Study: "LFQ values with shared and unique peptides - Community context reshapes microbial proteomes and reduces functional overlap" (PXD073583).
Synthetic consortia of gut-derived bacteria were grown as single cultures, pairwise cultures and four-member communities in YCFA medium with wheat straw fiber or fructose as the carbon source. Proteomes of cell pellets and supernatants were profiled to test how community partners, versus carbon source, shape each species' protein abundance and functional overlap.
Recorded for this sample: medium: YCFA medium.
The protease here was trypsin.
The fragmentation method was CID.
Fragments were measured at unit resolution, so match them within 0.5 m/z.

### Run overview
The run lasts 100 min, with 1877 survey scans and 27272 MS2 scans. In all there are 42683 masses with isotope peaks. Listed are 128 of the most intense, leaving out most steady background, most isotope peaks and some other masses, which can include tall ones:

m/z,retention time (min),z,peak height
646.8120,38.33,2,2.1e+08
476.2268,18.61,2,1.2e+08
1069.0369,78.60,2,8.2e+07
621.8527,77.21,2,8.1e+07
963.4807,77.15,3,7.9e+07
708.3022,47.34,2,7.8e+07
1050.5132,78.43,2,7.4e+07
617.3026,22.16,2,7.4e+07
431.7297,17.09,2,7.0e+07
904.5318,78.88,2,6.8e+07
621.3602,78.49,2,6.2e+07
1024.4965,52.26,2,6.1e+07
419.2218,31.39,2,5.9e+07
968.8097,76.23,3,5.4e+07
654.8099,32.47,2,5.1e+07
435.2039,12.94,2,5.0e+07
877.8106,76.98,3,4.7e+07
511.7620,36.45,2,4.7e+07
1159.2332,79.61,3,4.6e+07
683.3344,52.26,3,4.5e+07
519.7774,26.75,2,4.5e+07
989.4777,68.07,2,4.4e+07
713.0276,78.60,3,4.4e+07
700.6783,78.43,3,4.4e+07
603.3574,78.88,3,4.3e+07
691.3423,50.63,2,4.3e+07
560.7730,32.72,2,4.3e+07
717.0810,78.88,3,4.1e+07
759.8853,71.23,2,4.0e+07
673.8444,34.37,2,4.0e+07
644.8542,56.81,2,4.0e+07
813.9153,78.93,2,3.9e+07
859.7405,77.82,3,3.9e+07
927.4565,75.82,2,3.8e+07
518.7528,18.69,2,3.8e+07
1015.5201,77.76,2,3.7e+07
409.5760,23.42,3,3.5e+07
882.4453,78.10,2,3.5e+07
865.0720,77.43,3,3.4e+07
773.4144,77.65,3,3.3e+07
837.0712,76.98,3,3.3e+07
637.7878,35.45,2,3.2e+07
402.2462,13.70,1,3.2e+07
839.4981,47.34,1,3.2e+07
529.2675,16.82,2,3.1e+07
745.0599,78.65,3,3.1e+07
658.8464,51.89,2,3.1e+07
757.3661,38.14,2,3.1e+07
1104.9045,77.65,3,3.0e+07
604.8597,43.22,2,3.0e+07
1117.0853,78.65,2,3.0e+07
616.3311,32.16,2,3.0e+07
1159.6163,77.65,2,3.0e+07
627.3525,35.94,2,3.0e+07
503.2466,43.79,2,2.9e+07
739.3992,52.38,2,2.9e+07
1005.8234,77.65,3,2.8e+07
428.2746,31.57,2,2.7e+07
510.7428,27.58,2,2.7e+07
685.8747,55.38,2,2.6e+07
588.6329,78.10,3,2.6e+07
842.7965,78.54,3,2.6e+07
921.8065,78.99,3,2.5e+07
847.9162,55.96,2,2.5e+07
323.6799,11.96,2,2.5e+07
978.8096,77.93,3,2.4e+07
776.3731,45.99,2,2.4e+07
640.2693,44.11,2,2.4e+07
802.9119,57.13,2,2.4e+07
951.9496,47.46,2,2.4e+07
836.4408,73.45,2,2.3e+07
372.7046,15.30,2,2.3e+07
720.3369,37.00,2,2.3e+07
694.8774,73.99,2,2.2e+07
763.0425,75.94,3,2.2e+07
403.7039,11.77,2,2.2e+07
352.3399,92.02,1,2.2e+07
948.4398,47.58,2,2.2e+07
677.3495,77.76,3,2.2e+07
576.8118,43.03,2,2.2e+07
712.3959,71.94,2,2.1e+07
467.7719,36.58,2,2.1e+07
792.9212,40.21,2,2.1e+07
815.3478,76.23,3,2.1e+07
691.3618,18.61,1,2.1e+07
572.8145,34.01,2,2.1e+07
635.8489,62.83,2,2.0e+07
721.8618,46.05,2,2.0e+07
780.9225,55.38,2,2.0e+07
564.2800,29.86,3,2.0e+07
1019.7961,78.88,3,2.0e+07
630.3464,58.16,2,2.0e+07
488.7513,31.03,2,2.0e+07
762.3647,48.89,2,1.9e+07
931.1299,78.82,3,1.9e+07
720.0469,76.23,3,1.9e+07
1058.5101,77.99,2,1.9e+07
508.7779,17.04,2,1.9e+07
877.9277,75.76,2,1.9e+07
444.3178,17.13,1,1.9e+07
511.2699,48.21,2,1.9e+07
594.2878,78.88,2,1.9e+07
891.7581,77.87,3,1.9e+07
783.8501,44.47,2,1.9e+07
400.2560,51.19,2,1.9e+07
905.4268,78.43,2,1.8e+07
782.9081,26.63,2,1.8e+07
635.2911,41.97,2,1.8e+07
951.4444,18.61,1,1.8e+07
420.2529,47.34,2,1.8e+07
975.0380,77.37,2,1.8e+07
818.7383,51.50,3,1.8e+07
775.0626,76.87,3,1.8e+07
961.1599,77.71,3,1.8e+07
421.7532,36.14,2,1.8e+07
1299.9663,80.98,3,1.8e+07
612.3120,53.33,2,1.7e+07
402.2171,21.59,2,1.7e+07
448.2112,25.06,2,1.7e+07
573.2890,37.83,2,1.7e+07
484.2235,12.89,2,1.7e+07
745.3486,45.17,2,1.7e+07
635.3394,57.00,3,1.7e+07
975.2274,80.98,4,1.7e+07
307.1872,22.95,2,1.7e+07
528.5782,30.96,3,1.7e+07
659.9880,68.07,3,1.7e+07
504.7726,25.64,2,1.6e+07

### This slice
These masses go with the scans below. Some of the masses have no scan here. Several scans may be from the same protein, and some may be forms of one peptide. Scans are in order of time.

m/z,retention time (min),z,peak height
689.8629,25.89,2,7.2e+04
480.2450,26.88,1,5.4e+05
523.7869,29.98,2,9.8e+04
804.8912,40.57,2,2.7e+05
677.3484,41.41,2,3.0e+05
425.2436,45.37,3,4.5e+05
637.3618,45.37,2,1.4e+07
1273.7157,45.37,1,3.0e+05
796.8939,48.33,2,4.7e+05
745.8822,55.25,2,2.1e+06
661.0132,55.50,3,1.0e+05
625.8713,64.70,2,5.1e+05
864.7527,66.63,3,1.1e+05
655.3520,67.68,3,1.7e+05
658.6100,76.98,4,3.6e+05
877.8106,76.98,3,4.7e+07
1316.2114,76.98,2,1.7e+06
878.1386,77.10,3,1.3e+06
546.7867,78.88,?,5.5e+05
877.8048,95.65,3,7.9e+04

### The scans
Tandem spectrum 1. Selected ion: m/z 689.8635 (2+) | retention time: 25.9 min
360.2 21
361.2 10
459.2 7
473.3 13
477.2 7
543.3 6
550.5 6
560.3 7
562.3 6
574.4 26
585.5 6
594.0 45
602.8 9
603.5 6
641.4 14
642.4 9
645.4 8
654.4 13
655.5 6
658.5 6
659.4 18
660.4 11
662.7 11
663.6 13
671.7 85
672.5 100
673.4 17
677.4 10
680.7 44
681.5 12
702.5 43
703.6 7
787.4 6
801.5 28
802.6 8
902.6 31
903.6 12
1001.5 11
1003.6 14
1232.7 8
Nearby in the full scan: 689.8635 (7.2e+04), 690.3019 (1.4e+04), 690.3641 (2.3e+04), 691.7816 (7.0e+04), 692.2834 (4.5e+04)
Rank 1: SSSNTTVQTINVK
Reliability: firm
Fragment annotation:
360.2 21 y3
361.2 10 ?
459.2 7 b5-H2O
473.3 13 y4
477.2 7 b5
543.3 6 ?
550.5 6 y10-H2O++
560.3 7 b6-H2O
562.3 6 ?
574.4 26 y5
585.5 6 ?
594.0 45 y11-H2O++
602.8 9 y11++
603.5 6 ?
641.4 14 ?
642.4 9 ?
645.4 8 ?
654.4 13 ?
655.5 6 ?
658.5 6 ?
659.4 18 b7-H2O
660.4 11 ?
662.7 11 ?
663.6 13 ?
671.7 85 ?
672.5 100 ?
673.4 17 ?
677.4 10 b7
680.7 44 parent-H2O++
681.5 12 ?
702.5 43 y6
703.6 7 y6 M+1
787.4 6 b8-H2O
801.5 28 y7
802.6 8 y7 M+1
902.6 31 y8
903.6 12 y8 M+1
1001.5 11 b10-H2O
1003.6 14 y9
1232.7 8 b12

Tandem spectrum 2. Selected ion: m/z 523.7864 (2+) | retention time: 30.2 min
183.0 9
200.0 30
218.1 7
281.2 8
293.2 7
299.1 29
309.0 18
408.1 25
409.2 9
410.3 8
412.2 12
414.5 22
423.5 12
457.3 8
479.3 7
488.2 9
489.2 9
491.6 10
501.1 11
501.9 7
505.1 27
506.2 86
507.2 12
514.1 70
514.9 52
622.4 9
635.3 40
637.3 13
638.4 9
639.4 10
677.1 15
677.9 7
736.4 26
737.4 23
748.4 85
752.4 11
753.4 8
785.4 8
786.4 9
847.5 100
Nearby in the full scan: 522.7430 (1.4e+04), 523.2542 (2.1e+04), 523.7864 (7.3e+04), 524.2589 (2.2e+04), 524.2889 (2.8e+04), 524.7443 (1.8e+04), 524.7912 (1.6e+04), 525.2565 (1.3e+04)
Rank 1: AQVLNLM[+15.9949]NK
Reliability: firm
Fragment annotation:
183.0 9 b2-NH3
200.0 30 b2
218.1 7 ?
281.2 8 b3-H2O
293.2 7 ?
299.1 29 b3
309.0 18 ?
408.1 25 y3
409.2 9 y3 M+1
410.3 8 ?
412.2 12 b4
414.5 22 ?
423.5 12 ?
457.3 8 ?
479.3 7 ?
488.2 9 y8++
489.2 9 ?
491.6 10 ?
501.1 11 ?
501.9 7 ?
505.1 27 ?
506.2 86 ?
507.2 12 ?
514.1 70 ?
514.9 52 ?
622.4 9 b6-NH3
635.3 40 y5
637.3 13 ?
638.4 9 ?
639.4 10 b6
677.1 15 ?
677.9 7 ?
736.4 26 ?
737.4 23 ?
748.4 85 y6
752.4 11 ?
753.4 8 ?
785.4 8 ?
786.4 9 b7
847.5 100 y7

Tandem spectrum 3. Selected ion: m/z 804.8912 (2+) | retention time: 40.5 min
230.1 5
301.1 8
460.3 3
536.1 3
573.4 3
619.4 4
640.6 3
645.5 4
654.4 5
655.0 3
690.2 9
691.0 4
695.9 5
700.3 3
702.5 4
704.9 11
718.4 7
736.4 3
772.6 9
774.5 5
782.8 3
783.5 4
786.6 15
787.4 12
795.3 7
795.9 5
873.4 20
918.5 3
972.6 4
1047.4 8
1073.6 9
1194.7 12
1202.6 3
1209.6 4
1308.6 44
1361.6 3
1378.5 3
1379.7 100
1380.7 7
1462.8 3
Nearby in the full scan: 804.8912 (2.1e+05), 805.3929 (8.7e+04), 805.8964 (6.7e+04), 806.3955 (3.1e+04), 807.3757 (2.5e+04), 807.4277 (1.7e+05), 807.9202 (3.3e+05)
Rank 1: SITIM[+15.9949]TDEELANQK
Reliability: good
Fragment annotation:
230.1 5 ?
301.1 8 ?
460.3 3 y4
536.1 3 ?
573.4 3 y5
619.4 4 ?
640.6 3 ?
645.5 4 b6-H2O
654.4 5 y11++
655.0 3 ?
690.2 9 ?
691.0 4 ?
695.9 5 y12-H2O++
700.3 3 ?
702.5 4 y6
704.9 11 y12++
718.4 7 ?
736.4 3 ?
772.6 9 ?
774.5 5 ?
782.8 3 ?
783.5 4 ?
786.6 15 ?
787.4 12 ?
795.3 7 ?
795.9 5 parent-H2O++
873.4 20 ?
918.5 3 ?
972.6 4 ?
1047.4 8 y9
1073.6 9 ?
1194.7 12 y10
1202.6 3 b11-H2O
1209.6 4 ?
1308.6 44 ?
1361.6 3 ?
1378.5 3 ?
1379.7 100 ?
1380.7 7 ?
1462.8 3 b13

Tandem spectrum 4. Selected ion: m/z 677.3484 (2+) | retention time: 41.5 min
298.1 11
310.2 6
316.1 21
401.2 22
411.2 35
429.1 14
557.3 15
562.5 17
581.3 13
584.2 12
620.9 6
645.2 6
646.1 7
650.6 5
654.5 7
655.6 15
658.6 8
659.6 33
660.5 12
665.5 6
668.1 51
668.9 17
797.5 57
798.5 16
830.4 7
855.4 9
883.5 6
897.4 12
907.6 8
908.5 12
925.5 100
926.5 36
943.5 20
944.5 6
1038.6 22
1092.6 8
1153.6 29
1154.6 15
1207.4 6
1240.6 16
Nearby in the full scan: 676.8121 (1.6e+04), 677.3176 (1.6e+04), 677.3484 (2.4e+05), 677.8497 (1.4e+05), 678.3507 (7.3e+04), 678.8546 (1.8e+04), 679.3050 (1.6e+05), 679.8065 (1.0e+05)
Rank 1: ISDIQDTGITYK
Reliability: firm
Fragment annotation:
298.1 11 b3-H2O
310.2 6 y2
316.1 21 b3
401.2 22 a4
411.2 35 y3
429.1 14 b4
557.3 15 b5
562.5 17 ?
581.3 13 y5
584.2 12 ?
620.9 6 y11++
645.2 6 ?
646.1 7 ?
650.6 5 ?
654.5 7 ?
655.6 15 ?
658.6 8 ?
659.6 33 ?
660.5 12 ?
665.5 6 y6-NH3
668.1 51 parent-H2O++
668.9 17 ?
797.5 57 y7
798.5 16 y7 M+1
830.4 7 b8
855.4 9 ?
883.5 6 ?
897.4 12 ?
907.6 8 ?
908.5 12 y8-NH3
925.5 100 y8
926.5 36 y8 M+1
943.5 20 b9
944.5 6 b9 M+1
1038.6 22 y9
1092.6 8 ?
1153.6 29 y10
1154.6 15 y10 M+1
1207.4 6 ?
1240.6 16 y11

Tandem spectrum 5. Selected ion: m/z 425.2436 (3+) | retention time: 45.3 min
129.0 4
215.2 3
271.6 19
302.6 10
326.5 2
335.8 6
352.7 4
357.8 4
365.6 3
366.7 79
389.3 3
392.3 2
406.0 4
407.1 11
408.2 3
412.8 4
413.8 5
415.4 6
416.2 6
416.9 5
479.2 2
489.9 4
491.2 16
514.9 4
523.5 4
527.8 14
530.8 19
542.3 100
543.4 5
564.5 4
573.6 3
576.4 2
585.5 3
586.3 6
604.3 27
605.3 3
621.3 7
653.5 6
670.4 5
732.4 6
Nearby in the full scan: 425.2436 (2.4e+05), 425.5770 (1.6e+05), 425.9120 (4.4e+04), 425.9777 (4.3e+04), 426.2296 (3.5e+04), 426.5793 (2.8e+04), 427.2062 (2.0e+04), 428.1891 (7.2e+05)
Rank 1: ITEFLQPQAVK
Reliability: good
Fragment annotation:
129.0 4 ?
215.2 3 b2
271.6 19 y5++
302.6 10 b5++
326.5 2 ?
335.8 6 y6++
352.7 4 ?
357.8 4 ?
365.6 3 ?
366.7 79 b6++
389.3 3 ?
392.3 2 y7++
406.0 4 ?
407.1 11 ?
408.2 3 ?
412.8 4 ?
413.8 5 ?
415.4 6 ?
416.2 6 ?
416.9 5 ?
479.2 2 b8++
489.9 4 ?
491.2 16 b4
514.9 4 b9++
523.5 4 ?
527.8 14 ?
530.8 19 y9++
542.3 100 y5
543.4 5 y5 M+1
564.5 4 ?
573.6 3 ?
576.4 2 ?
585.5 3 ?
586.3 6 b5-H2O
604.3 27 b5
605.3 3 b5 M+1
621.3 7 ?
653.5 6 ?
670.4 5 y6
732.4 6 b6

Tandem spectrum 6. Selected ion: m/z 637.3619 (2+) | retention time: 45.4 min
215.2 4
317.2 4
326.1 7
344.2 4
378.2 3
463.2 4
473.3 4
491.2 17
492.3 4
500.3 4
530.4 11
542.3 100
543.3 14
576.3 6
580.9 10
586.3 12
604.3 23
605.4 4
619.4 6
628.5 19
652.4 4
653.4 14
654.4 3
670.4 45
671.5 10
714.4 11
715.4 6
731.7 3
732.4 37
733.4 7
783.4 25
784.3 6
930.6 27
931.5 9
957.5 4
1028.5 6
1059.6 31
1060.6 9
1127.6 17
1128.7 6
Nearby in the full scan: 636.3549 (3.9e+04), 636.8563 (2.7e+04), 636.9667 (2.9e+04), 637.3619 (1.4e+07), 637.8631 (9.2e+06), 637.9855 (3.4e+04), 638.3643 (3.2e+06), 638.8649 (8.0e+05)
The same neutral mass as scan 5, in a different charge state and at about the same time. The peaks in common include scan 5's b2, b4, b5, b6, y5, y6 and y9++.
Rank 1: ITEFLQPQAVK
Reliability: firm
Fragment annotation:
215.2 4 b2
317.2 4 y3
326.1 7 b3-H2O
344.2 4 b3
378.2 3 ?
463.2 4 a4
473.3 4 b4-H2O
491.2 17 b4
492.3 4 b4 M+1
500.3 4 ?
530.4 11 y9++
542.3 100 y5
543.3 14 y5 M+1
576.3 6 a5
580.9 10 y10++
586.3 12 b5-H2O
604.3 23 b5
605.4 4 b5 M+1
619.4 6 ?
628.5 19 parent-H2O++
652.4 4 y6-H2O
653.4 14 y6-NH3
654.4 3 y6-NH3 M+1
670.4 45 y6
671.5 10 y6 M+1
714.4 11 b6-H2O
715.4 6 ?
731.7 3 ?
732.4 37 b6
733.4 7 b6 M+1
783.4 25 y7
784.3 6 y7 M+1
930.6 27 y8
931.5 9 y8 M+1
957.5 4 b8
1028.5 6 b9
1059.6 31 y9
1060.6 9 y9 M+1
1127.6 17 b10
1128.7 6 b10 M+1

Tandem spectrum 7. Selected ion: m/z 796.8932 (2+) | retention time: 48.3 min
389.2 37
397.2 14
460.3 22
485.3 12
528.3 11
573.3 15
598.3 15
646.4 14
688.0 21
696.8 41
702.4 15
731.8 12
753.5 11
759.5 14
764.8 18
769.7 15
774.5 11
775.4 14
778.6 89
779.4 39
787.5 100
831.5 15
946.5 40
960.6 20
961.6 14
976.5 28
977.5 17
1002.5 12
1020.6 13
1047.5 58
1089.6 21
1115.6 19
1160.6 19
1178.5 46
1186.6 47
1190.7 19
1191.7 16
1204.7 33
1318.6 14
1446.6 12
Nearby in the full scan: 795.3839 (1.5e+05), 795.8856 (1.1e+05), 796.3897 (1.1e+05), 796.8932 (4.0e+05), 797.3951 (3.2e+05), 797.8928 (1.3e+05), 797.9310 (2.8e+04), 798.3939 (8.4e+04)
Against scan 3, this peptide measures about 16.00 Da lighter. The peaks in common include scan 3's y4, y5, y6 and y9. Shifted by that mass, divided by the ion's charge: scan 3's b13 to 1446.6, y10 to 1178.5, y11++ to 646.4, y12++ to 696.8.
Rank 1: SITIMTDEELANQK
Reliability: firm
Fragment annotation:
389.2 37 y3
397.2 14 b4-H2O
460.3 22 y4
485.3 12 ?
528.3 11 b5-H2O
573.3 15 y5
598.3 15 ?
646.4 14 y11++
688.0 21 y12-H2O++
696.8 41 y12++
702.4 15 y6
731.8 12 ?
753.5 11 y13++
759.5 14 ?
764.8 18 ?
769.7 15 ?
774.5 11 ?
775.4 14 ?
778.6 89 ?
779.4 39 ?
787.5 100 parent-H2O++
831.5 15 y7
946.5 40 y8
960.6 20 ?
961.6 14 ?
976.5 28 ?
977.5 17 ?
1002.5 12 b9-H2O
1020.6 13 b9
1047.5 58 y9
1089.6 21 ?
1115.6 19 b10-H2O
1160.6 19 y10-H2O
1178.5 46 y10
1186.6 47 b11-H2O
1190.7 19 ?
1191.7 16 ?
1204.7 33 b11
1318.6 14 b12
1446.6 12 b13

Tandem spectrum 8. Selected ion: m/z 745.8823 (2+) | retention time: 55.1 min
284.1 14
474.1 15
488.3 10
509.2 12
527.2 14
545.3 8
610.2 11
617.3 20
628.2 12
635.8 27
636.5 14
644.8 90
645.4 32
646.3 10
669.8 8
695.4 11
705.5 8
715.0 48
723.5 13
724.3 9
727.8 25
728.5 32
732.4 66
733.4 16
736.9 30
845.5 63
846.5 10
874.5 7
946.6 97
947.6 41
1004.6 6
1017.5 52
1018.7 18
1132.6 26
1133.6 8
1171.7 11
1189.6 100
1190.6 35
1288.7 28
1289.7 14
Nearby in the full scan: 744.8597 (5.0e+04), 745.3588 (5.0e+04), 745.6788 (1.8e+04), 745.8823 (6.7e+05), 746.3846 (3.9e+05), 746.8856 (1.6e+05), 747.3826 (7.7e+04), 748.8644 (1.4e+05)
Rank 1: TTVGDATIDEDILK
Reliability: firm
Fragment annotation:
284.1 14 b3-H2O
474.1 15 b5
488.3 10 y4
509.2 12 y9++
527.2 14 b6-H2O
545.3 8 b6
610.2 11 ?
617.3 20 y5
628.2 12 b7-H2O
635.8 27 y12-H2O++
636.5 14 ?
644.8 90 y12++
645.4 32 ?
646.3 10 ?
669.8 8 ?
695.4 11 y13++
705.5 8 ?
715.0 48 ?
723.5 13 ?
724.3 9 ?
727.8 25 ?
728.5 32 ?
732.4 66 y6
733.4 16 y6 M+1
736.9 30 parent-H2O++
845.5 63 y7
846.5 10 y7 M+1
874.5 7 b9
946.6 97 y8
947.6 41 y8 M+1
1004.6 6 ?
1017.5 52 y9
1018.7 18 y9 M+1
1132.6 26 y10
1133.6 8 y10 M+1
1171.7 11 y11-H2O
1189.6 100 y11
1190.6 35 y11 M+1
1288.7 28 y12
1289.7 14 y12 M+1

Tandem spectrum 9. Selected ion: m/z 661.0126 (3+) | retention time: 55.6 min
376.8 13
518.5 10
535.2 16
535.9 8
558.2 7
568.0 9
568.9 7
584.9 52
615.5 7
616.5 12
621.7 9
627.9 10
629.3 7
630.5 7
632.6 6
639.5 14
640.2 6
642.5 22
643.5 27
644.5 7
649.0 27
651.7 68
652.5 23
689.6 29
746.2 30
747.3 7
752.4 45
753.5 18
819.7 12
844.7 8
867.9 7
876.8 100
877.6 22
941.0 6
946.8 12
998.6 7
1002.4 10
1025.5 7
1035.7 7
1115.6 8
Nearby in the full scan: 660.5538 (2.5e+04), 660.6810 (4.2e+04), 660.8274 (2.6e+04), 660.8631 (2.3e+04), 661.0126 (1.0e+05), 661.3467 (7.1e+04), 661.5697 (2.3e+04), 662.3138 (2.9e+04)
Rank 1: VENM[+15.9949]INEVGLLPEHLTR with an M+1 precursor
Reliability: firm
Fragment annotation:
376.8 13 y6++
518.5 10 y9++
535.2 16 ?
535.9 8 ?
558.2 7 b10++
568.0 9 y10++
568.9 7 ?
584.9 52 y15+++
615.5 7 ?
616.5 12 ?
621.7 9 ?
627.9 10 y16+++
629.3 7 ?
630.5 7 ?
632.6 6 y11++
639.5 14 ?
640.2 6 ?
642.5 22 ?
643.5 27 ?
644.5 7 ?
649.0 27 ?
651.7 68 ?
652.5 23 ?
689.6 29 y12++
746.2 30 y13++
747.3 7 ?
752.4 45 y6
753.5 18 y6 M+1
819.7 12 y14++
844.7 8 ?
867.9 7 ?
876.8 100 y15++
877.6 22 ?
941.0 6 y16++
946.8 12 ?
998.6 7 ?
1002.4 10 b9
1025.5 7 ?
1035.7 7 y9
1115.6 8 b10

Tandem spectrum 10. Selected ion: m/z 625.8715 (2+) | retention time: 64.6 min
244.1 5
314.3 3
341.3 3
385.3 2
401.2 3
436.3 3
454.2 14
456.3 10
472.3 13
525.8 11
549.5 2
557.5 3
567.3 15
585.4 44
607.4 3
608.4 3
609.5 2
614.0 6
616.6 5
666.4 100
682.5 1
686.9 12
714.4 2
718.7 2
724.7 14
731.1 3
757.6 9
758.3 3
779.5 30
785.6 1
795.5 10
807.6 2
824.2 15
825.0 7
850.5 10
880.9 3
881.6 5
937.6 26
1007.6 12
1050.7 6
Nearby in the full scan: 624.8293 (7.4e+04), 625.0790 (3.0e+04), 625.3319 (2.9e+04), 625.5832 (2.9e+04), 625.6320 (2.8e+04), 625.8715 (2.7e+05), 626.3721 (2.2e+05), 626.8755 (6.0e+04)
Rank 1: SLISAIPLPDPK
Reliability: firm
Fragment annotation:
244.1 5 y2
314.3 3 b3
341.3 3 y3-H2O
385.3 2 ?
401.2 3 b4
436.3 3 ?
454.2 14 b5-H2O
456.3 10 y4
472.3 13 b5
525.8 11 y10++
549.5 2 ?
557.5 3 ?
567.3 15 b6-H2O
585.4 44 b6
607.4 3 ?
608.4 3 ?
609.5 2 ?
614.0 6 ?
616.6 5 ?
666.4 100 y6
682.5 1 b7
686.9 12 ?
714.4 2 ?
718.7 2 ?
724.7 14 ?
731.1 3 ?
757.6 9 ?
758.3 3 ?
779.5 30 y7
785.6 1 ?
795.5 10 b8
807.6 2 ?
824.2 15 ?
825.0 7 ?
850.5 10 y8
880.9 3 ?
881.6 5 ?
937.6 26 y9
1007.6 12 b10
1050.7 6 y10

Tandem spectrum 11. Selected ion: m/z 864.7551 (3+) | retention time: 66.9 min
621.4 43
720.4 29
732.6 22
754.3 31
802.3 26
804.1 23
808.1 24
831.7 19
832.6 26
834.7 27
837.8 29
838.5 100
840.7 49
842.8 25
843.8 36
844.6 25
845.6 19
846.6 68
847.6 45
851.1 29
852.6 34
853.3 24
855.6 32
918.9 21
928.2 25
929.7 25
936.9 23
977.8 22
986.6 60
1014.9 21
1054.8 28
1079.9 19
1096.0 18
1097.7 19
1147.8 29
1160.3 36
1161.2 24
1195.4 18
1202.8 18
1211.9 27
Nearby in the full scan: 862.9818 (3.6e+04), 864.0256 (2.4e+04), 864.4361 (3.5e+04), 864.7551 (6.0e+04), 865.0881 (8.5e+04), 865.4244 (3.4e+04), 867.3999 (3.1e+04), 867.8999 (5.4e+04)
Rank 1: AVQDASFDIYKGETFSLVGESGSGK
Reliability: good
Fragment annotation:
621.4 43 y7
720.4 29 y8
732.6 22 ?
754.3 31 ?
802.3 26 ?
804.1 23 ?
808.1 24 ?
831.7 19 ?
832.6 26 ?
834.7 27 ?
837.8 29 ?
838.5 100 ?
840.7 49 ?
842.8 25 ?
843.8 36 ?
844.6 25 ?
845.6 19 ?
846.6 68 ?
847.6 45 ?
851.1 29 ?
852.6 34 ?
853.3 24 ?
855.6 32 ?
918.9 21 ?
928.2 25 b17-H2O++
929.7 25 ?
936.9 23 ?
977.8 22 b18-H2O++
986.6 60 b18++
1014.9 21 ?
1054.8 28 y20++
1079.9 19 b20++
1096.0 18 ?
1097.7 19 ?
1147.8 29 y22++
1160.3 36 ?
1161.2 24 ?
1195.4 18 b23++
1202.8 18 ?
1211.9 27 y23++

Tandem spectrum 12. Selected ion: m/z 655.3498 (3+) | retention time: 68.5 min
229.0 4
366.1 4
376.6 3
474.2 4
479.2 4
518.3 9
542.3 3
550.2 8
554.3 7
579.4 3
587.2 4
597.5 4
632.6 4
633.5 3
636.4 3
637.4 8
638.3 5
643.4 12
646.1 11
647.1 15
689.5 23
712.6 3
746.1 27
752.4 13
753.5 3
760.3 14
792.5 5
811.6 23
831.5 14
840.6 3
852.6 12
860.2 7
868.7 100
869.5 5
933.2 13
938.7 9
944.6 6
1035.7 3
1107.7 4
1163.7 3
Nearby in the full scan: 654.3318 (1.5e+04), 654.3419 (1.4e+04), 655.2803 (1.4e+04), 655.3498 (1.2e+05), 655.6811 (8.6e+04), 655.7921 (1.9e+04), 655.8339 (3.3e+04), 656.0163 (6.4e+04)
Rank 1: VENMINEVGLLPEHLTR
Reliability: firm
Fragment annotation:
229.0 4 b2
366.1 4 ?
376.6 3 y6++
474.2 4 b4
479.2 4 ?
518.3 9 y9++
542.3 3 ?
550.2 8 b10++
554.3 7 ?
579.4 3 y15+++
587.2 4 b5
597.5 4 ?
632.6 4 y11++
633.5 3 ?
636.4 3 ?
637.4 8 y5-H2O
638.3 5 ?
643.4 12 ?
646.1 11 ?
647.1 15 ?
689.5 23 y12++
712.6 3 ?
746.1 27 y13++
752.4 13 y6
753.5 3 y6 M+1
760.3 14 ?
792.5 5 ?
811.6 23 y14++
831.5 14 ?
840.6 3 ?
852.6 12 ?
860.2 7 ?
868.7 100 y15++
869.5 5 ?
933.2 13 y16++
938.7 9 ?
944.6 6 ?
1035.7 3 y9
1107.7 4 ?
1163.7 3 ?

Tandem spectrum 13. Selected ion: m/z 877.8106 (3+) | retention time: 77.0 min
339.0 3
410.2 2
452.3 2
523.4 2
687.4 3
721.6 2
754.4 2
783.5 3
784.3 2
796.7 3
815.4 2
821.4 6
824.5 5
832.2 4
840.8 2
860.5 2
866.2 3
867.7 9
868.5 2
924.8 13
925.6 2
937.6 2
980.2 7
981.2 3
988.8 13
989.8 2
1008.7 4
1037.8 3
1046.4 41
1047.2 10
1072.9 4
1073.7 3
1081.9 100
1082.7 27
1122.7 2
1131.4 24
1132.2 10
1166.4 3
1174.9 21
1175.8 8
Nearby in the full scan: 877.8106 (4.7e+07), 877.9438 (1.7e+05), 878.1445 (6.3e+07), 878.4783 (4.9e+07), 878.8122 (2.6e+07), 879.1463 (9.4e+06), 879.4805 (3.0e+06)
Rank 1: LGLSVADQNAAIDELIALHNAAGNLK
Reliability: firm
Fragment annotation:
339.0 3 ?
410.2 2 ?
452.3 2 ?
523.4 2 ?
687.4 3 y7
721.6 2 y21+++
754.4 2 ?
783.5 3 ?
784.3 2 ?
796.7 3 y15++
815.4 2 ?
821.4 6 y24+++
824.5 5 y8
832.2 4 y16++
840.8 2 ?
860.5 2 ?
866.2 3 ?
867.7 9 y17++
868.5 2 ?
924.8 13 y18++
925.6 2 ?
937.6 2 ?
980.2 7 ?
981.2 3 ?
988.8 13 y19++
989.8 2 ?
1008.7 4 y10
1037.8 3 ?
1046.4 41 y20++
1047.2 10 ?
1072.9 4 ?
1073.7 3 ?
1081.9 100 y21++
1082.7 27 ?
1122.7 2 ?
1131.4 24 y22++
1132.2 10 ?
1166.4 3 ?
1174.9 21 y23++
1175.8 8 ?

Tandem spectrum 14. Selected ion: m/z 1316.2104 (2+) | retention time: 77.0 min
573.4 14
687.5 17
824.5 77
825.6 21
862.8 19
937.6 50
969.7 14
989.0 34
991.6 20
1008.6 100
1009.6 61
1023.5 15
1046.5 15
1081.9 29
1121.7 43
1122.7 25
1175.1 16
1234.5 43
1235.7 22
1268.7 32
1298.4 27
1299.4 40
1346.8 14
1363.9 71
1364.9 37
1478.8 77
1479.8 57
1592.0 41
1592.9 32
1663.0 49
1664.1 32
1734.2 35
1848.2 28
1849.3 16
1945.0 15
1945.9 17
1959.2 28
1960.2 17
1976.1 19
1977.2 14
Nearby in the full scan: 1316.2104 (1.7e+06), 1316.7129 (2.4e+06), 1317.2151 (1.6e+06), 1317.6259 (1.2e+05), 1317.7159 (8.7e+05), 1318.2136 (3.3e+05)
The same neutral mass as scan 13, in a different charge state and at about the same time. Shared peaks include scan 13's y7, y8, y10, y19++, y20++ and y21++.
Rank 1: LGLSVADQNAAIDELIALHNAAGNLK
Reliability: firm
Fragment annotation:
573.4 14 y6
687.5 17 y7
824.5 77 y8
825.6 21 y8 M+1
862.8 19 ?
937.6 50 y9
969.7 14 b10
989.0 34 y19++
991.6 20 y10-NH3
1008.6 100 y10
1009.6 61 y10 M+1
1023.5 15 b11-NH3
1046.5 15 y20++
1081.9 29 y21++
1121.7 43 y11
1122.7 25 y11 M+1
1175.1 16 ?
1234.5 43 ?
1235.7 22 ?
1268.7 32 b13
1298.4 27 ?
1299.4 40 ?
1346.8 14 y13-NH3
1363.9 71 y13
1364.9 37 y13 M+1
1478.8 77 y14
1479.8 57 y14 M+1
1592.0 41 y15
1592.9 32 y15 M+1
1663.0 49 y16
1664.1 32 y16 M+1
1734.2 35 y17
1848.2 28 y18
1849.3 16 y18 M+1
1945.0 15 b19
1945.9 17 b19 M+1
1959.2 28 ?
1960.2 17 ?
1976.1 19 y19
1977.2 14 y19 M+1

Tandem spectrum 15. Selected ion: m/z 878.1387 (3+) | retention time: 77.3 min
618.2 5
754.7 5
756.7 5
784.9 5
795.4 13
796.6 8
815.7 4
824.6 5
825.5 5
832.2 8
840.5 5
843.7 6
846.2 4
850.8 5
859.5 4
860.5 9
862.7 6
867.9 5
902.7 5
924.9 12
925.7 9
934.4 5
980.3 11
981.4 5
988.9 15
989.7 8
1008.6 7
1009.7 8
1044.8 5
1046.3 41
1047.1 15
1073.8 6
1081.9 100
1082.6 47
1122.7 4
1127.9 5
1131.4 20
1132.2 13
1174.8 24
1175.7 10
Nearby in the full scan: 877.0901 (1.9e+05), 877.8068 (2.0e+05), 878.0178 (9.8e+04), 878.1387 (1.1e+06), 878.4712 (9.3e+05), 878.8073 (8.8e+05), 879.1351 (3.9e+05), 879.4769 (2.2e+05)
Rank 1: LGLSVADQNAAIDELIALHN[+0.9840]AAGNLK
Reliability: tentative
Alternative assignments: LGLSVADQNAAIDELIALHNAAGN[+0.9840]LK (tentative); LGLSVADQN[+0.9840]AAIDELIALHNAAGNLK (speculative)
Same sequence; the site is what is uncertain.
Fragment annotation, assuming the first:
618.2 5 ?
754.7 5 ?
756.7 5 ?
784.9 5 ?
795.4 13 ?
796.6 8 ?
815.7 4 ?
824.6 5 ?
825.5 5 ?
832.2 8 y16++
840.5 5 ?
843.7 6 ?
846.2 4 ?
850.8 5 ?
859.5 4 ?
860.5 9 ?
862.7 6 ?
867.9 5 ?
902.7 5 ?
924.9 12 y18++
925.7 9 ?
934.4 5 ?
980.3 11 y19-H2O++
981.4 5 ?
988.9 15 y19++
989.7 8 ?
1008.6 7 ?
1009.7 8 y10
1044.8 5 ?
1046.3 41 y20++
1047.1 15 ?
1073.8 6 ?
1081.9 100 y21++
1082.6 47 ?
1122.7 4 ?
1127.9 5 ?
1131.4 20 y22++
1132.2 13 ?
1174.8 24 ?
1175.7 10 ?

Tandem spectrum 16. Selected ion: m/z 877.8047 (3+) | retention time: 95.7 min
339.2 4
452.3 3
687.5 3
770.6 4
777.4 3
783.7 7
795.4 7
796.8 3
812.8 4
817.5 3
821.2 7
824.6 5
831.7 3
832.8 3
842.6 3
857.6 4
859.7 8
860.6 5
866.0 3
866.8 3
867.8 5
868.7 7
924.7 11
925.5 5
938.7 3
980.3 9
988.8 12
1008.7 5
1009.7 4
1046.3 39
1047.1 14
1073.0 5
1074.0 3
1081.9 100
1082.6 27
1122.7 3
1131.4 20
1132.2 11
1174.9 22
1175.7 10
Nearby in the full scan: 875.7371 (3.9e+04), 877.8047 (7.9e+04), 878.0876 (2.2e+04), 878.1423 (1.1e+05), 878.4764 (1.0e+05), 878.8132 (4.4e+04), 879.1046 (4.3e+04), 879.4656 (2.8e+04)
The same neutral mass as scan 14, at another charge, but 19 min later. The peaks in common include that scan's y7, y8, y10, y19++, y20++ and y21++.
Rank 1: LGLSVADQNAAIDELIALHNAAGNLK
Reliability: good
Fragment annotation:
339.2 4 ?
452.3 3 b5-H2O
687.5 3 y7
770.6 4 ?
777.4 3 ?
783.7 7 ?
795.4 7 ?
796.8 3 y15++
812.8 4 ?
817.5 3 ?
821.2 7 ?
824.6 5 y8
831.7 3 ?
832.8 3 ?
842.6 3 ?
857.6 4 ?
859.7 8 ?
860.6 5 ?
866.0 3 ?
866.8 3 ?
867.8 5 y17++
868.7 7 ?
924.7 11 y18++
925.5 5 ?
938.7 3 ?
980.3 9 y19-NH3++
988.8 12 y19++
1008.7 5 y10
1009.7 4 y10 M+1
1046.3 39 y20++
1047.1 14 ?
1073.0 5 ?
1074.0 3 ?
1081.9 100 y21++
1082.6 27 ?
1122.7 3 ?
1131.4 20 y22++
1132.2 11 ?
1174.9 22 y23++
1175.7 10 ?

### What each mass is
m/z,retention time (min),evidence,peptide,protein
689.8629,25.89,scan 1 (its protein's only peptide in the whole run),SSSNTTVQTINVK,"Xylan 1,4-beta-xylosidase (A0A1M6EAK6) (rests on one peptide)"
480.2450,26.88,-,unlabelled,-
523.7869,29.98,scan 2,AQVLNLM[+15.9949]NK,Oligopeptide transport system ATP-binding protein (A0A1M5QFV2)
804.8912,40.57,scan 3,SITIM[+15.9949]TDEELANQK,Oligopeptide transport system ATP-binding protein (A0A1M5QFV2)
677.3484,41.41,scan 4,ISDIQDTGITYK,Putative peptidoglycan binding domain-containing protein (A0A1M5PNN8)
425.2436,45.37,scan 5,ITEFLQPQAVK,"PTS system, fructose-specific IIC component (A0A1M5TQ28)"
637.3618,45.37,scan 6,ITEFLQPQAVK,"PTS system, fructose-specific IIC component (A0A1M5TQ28)"
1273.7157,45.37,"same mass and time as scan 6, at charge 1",ITEFLQPQAVK,"PTS system, fructose-specific IIC component (A0A1M5TQ28)"
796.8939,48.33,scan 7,SITIMTDEELANQK,Oligopeptide transport system ATP-binding protein (A0A1M5QFV2)
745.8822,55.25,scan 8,TTVGDATIDEDILK,Oligopeptide transport system ATP-binding protein (A0A1M5QFV2)
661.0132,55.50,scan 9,VENM[+15.9949]INEVGLLPEHLTR with an M+1 precursor,Oligopeptide transport system ATP-binding protein (A0A1M5QFV2)
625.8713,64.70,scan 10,SLISAIPLPDPK,Oligopeptide transport system ATP-binding protein (A0A1M5QFV2)
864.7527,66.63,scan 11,AVQDASFDIYKGETFSLVGESGSGK,Oligopeptide transport system ATP-binding protein (A0A1M5QFV2)
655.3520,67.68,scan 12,VENMINEVGLLPEHLTR,Oligopeptide transport system ATP-binding protein (A0A1M5QFV2)
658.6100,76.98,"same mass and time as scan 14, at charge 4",LGLSVADQNAAIDELIALHNAAGNLK,"PTS system, fructose-specific IIC component (A0A1M5TQ28)"
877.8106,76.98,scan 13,LGLSVADQNAAIDELIALHNAAGNLK,"PTS system, fructose-specific IIC component (A0A1M5TQ28)"
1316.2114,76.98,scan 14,LGLSVADQNAAIDELIALHNAAGNLK,"PTS system, fructose-specific IIC component (A0A1M5TQ28)"
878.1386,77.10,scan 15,LGLSVADQNAAIDELIALHN[+0.9840]AAGNLK (site uncertain),"PTS system, fructose-specific IIC component (A0A1M5TQ28)"
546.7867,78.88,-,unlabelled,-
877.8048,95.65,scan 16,LGLSVADQNAAIDELIALHNAAGNLK,"PTS system, fructose-specific IIC component (A0A1M5TQ28)"

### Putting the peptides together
- Scans 2, 3, 7, 8, 9, 10, 11 and 12: 6 peptides of Oligopeptide transport system ATP-binding protein (SAMN02745229_00299, A0A1M5QFV2, Butyrivibrio fibrisolvens). These scans cover residues 48-72, 154-170, 211-219, 273-284 and 339-366 of its 435 residues.
- Scans 5, 6, 13, 14, 15 and 16: 2 peptides of PTS system, fructose-specific IIC component (SAMN02745229_00588, A0A1M5TQ28, Butyrivibrio fibrisolvens). These scans cover residues 3-39 of its 689 residues.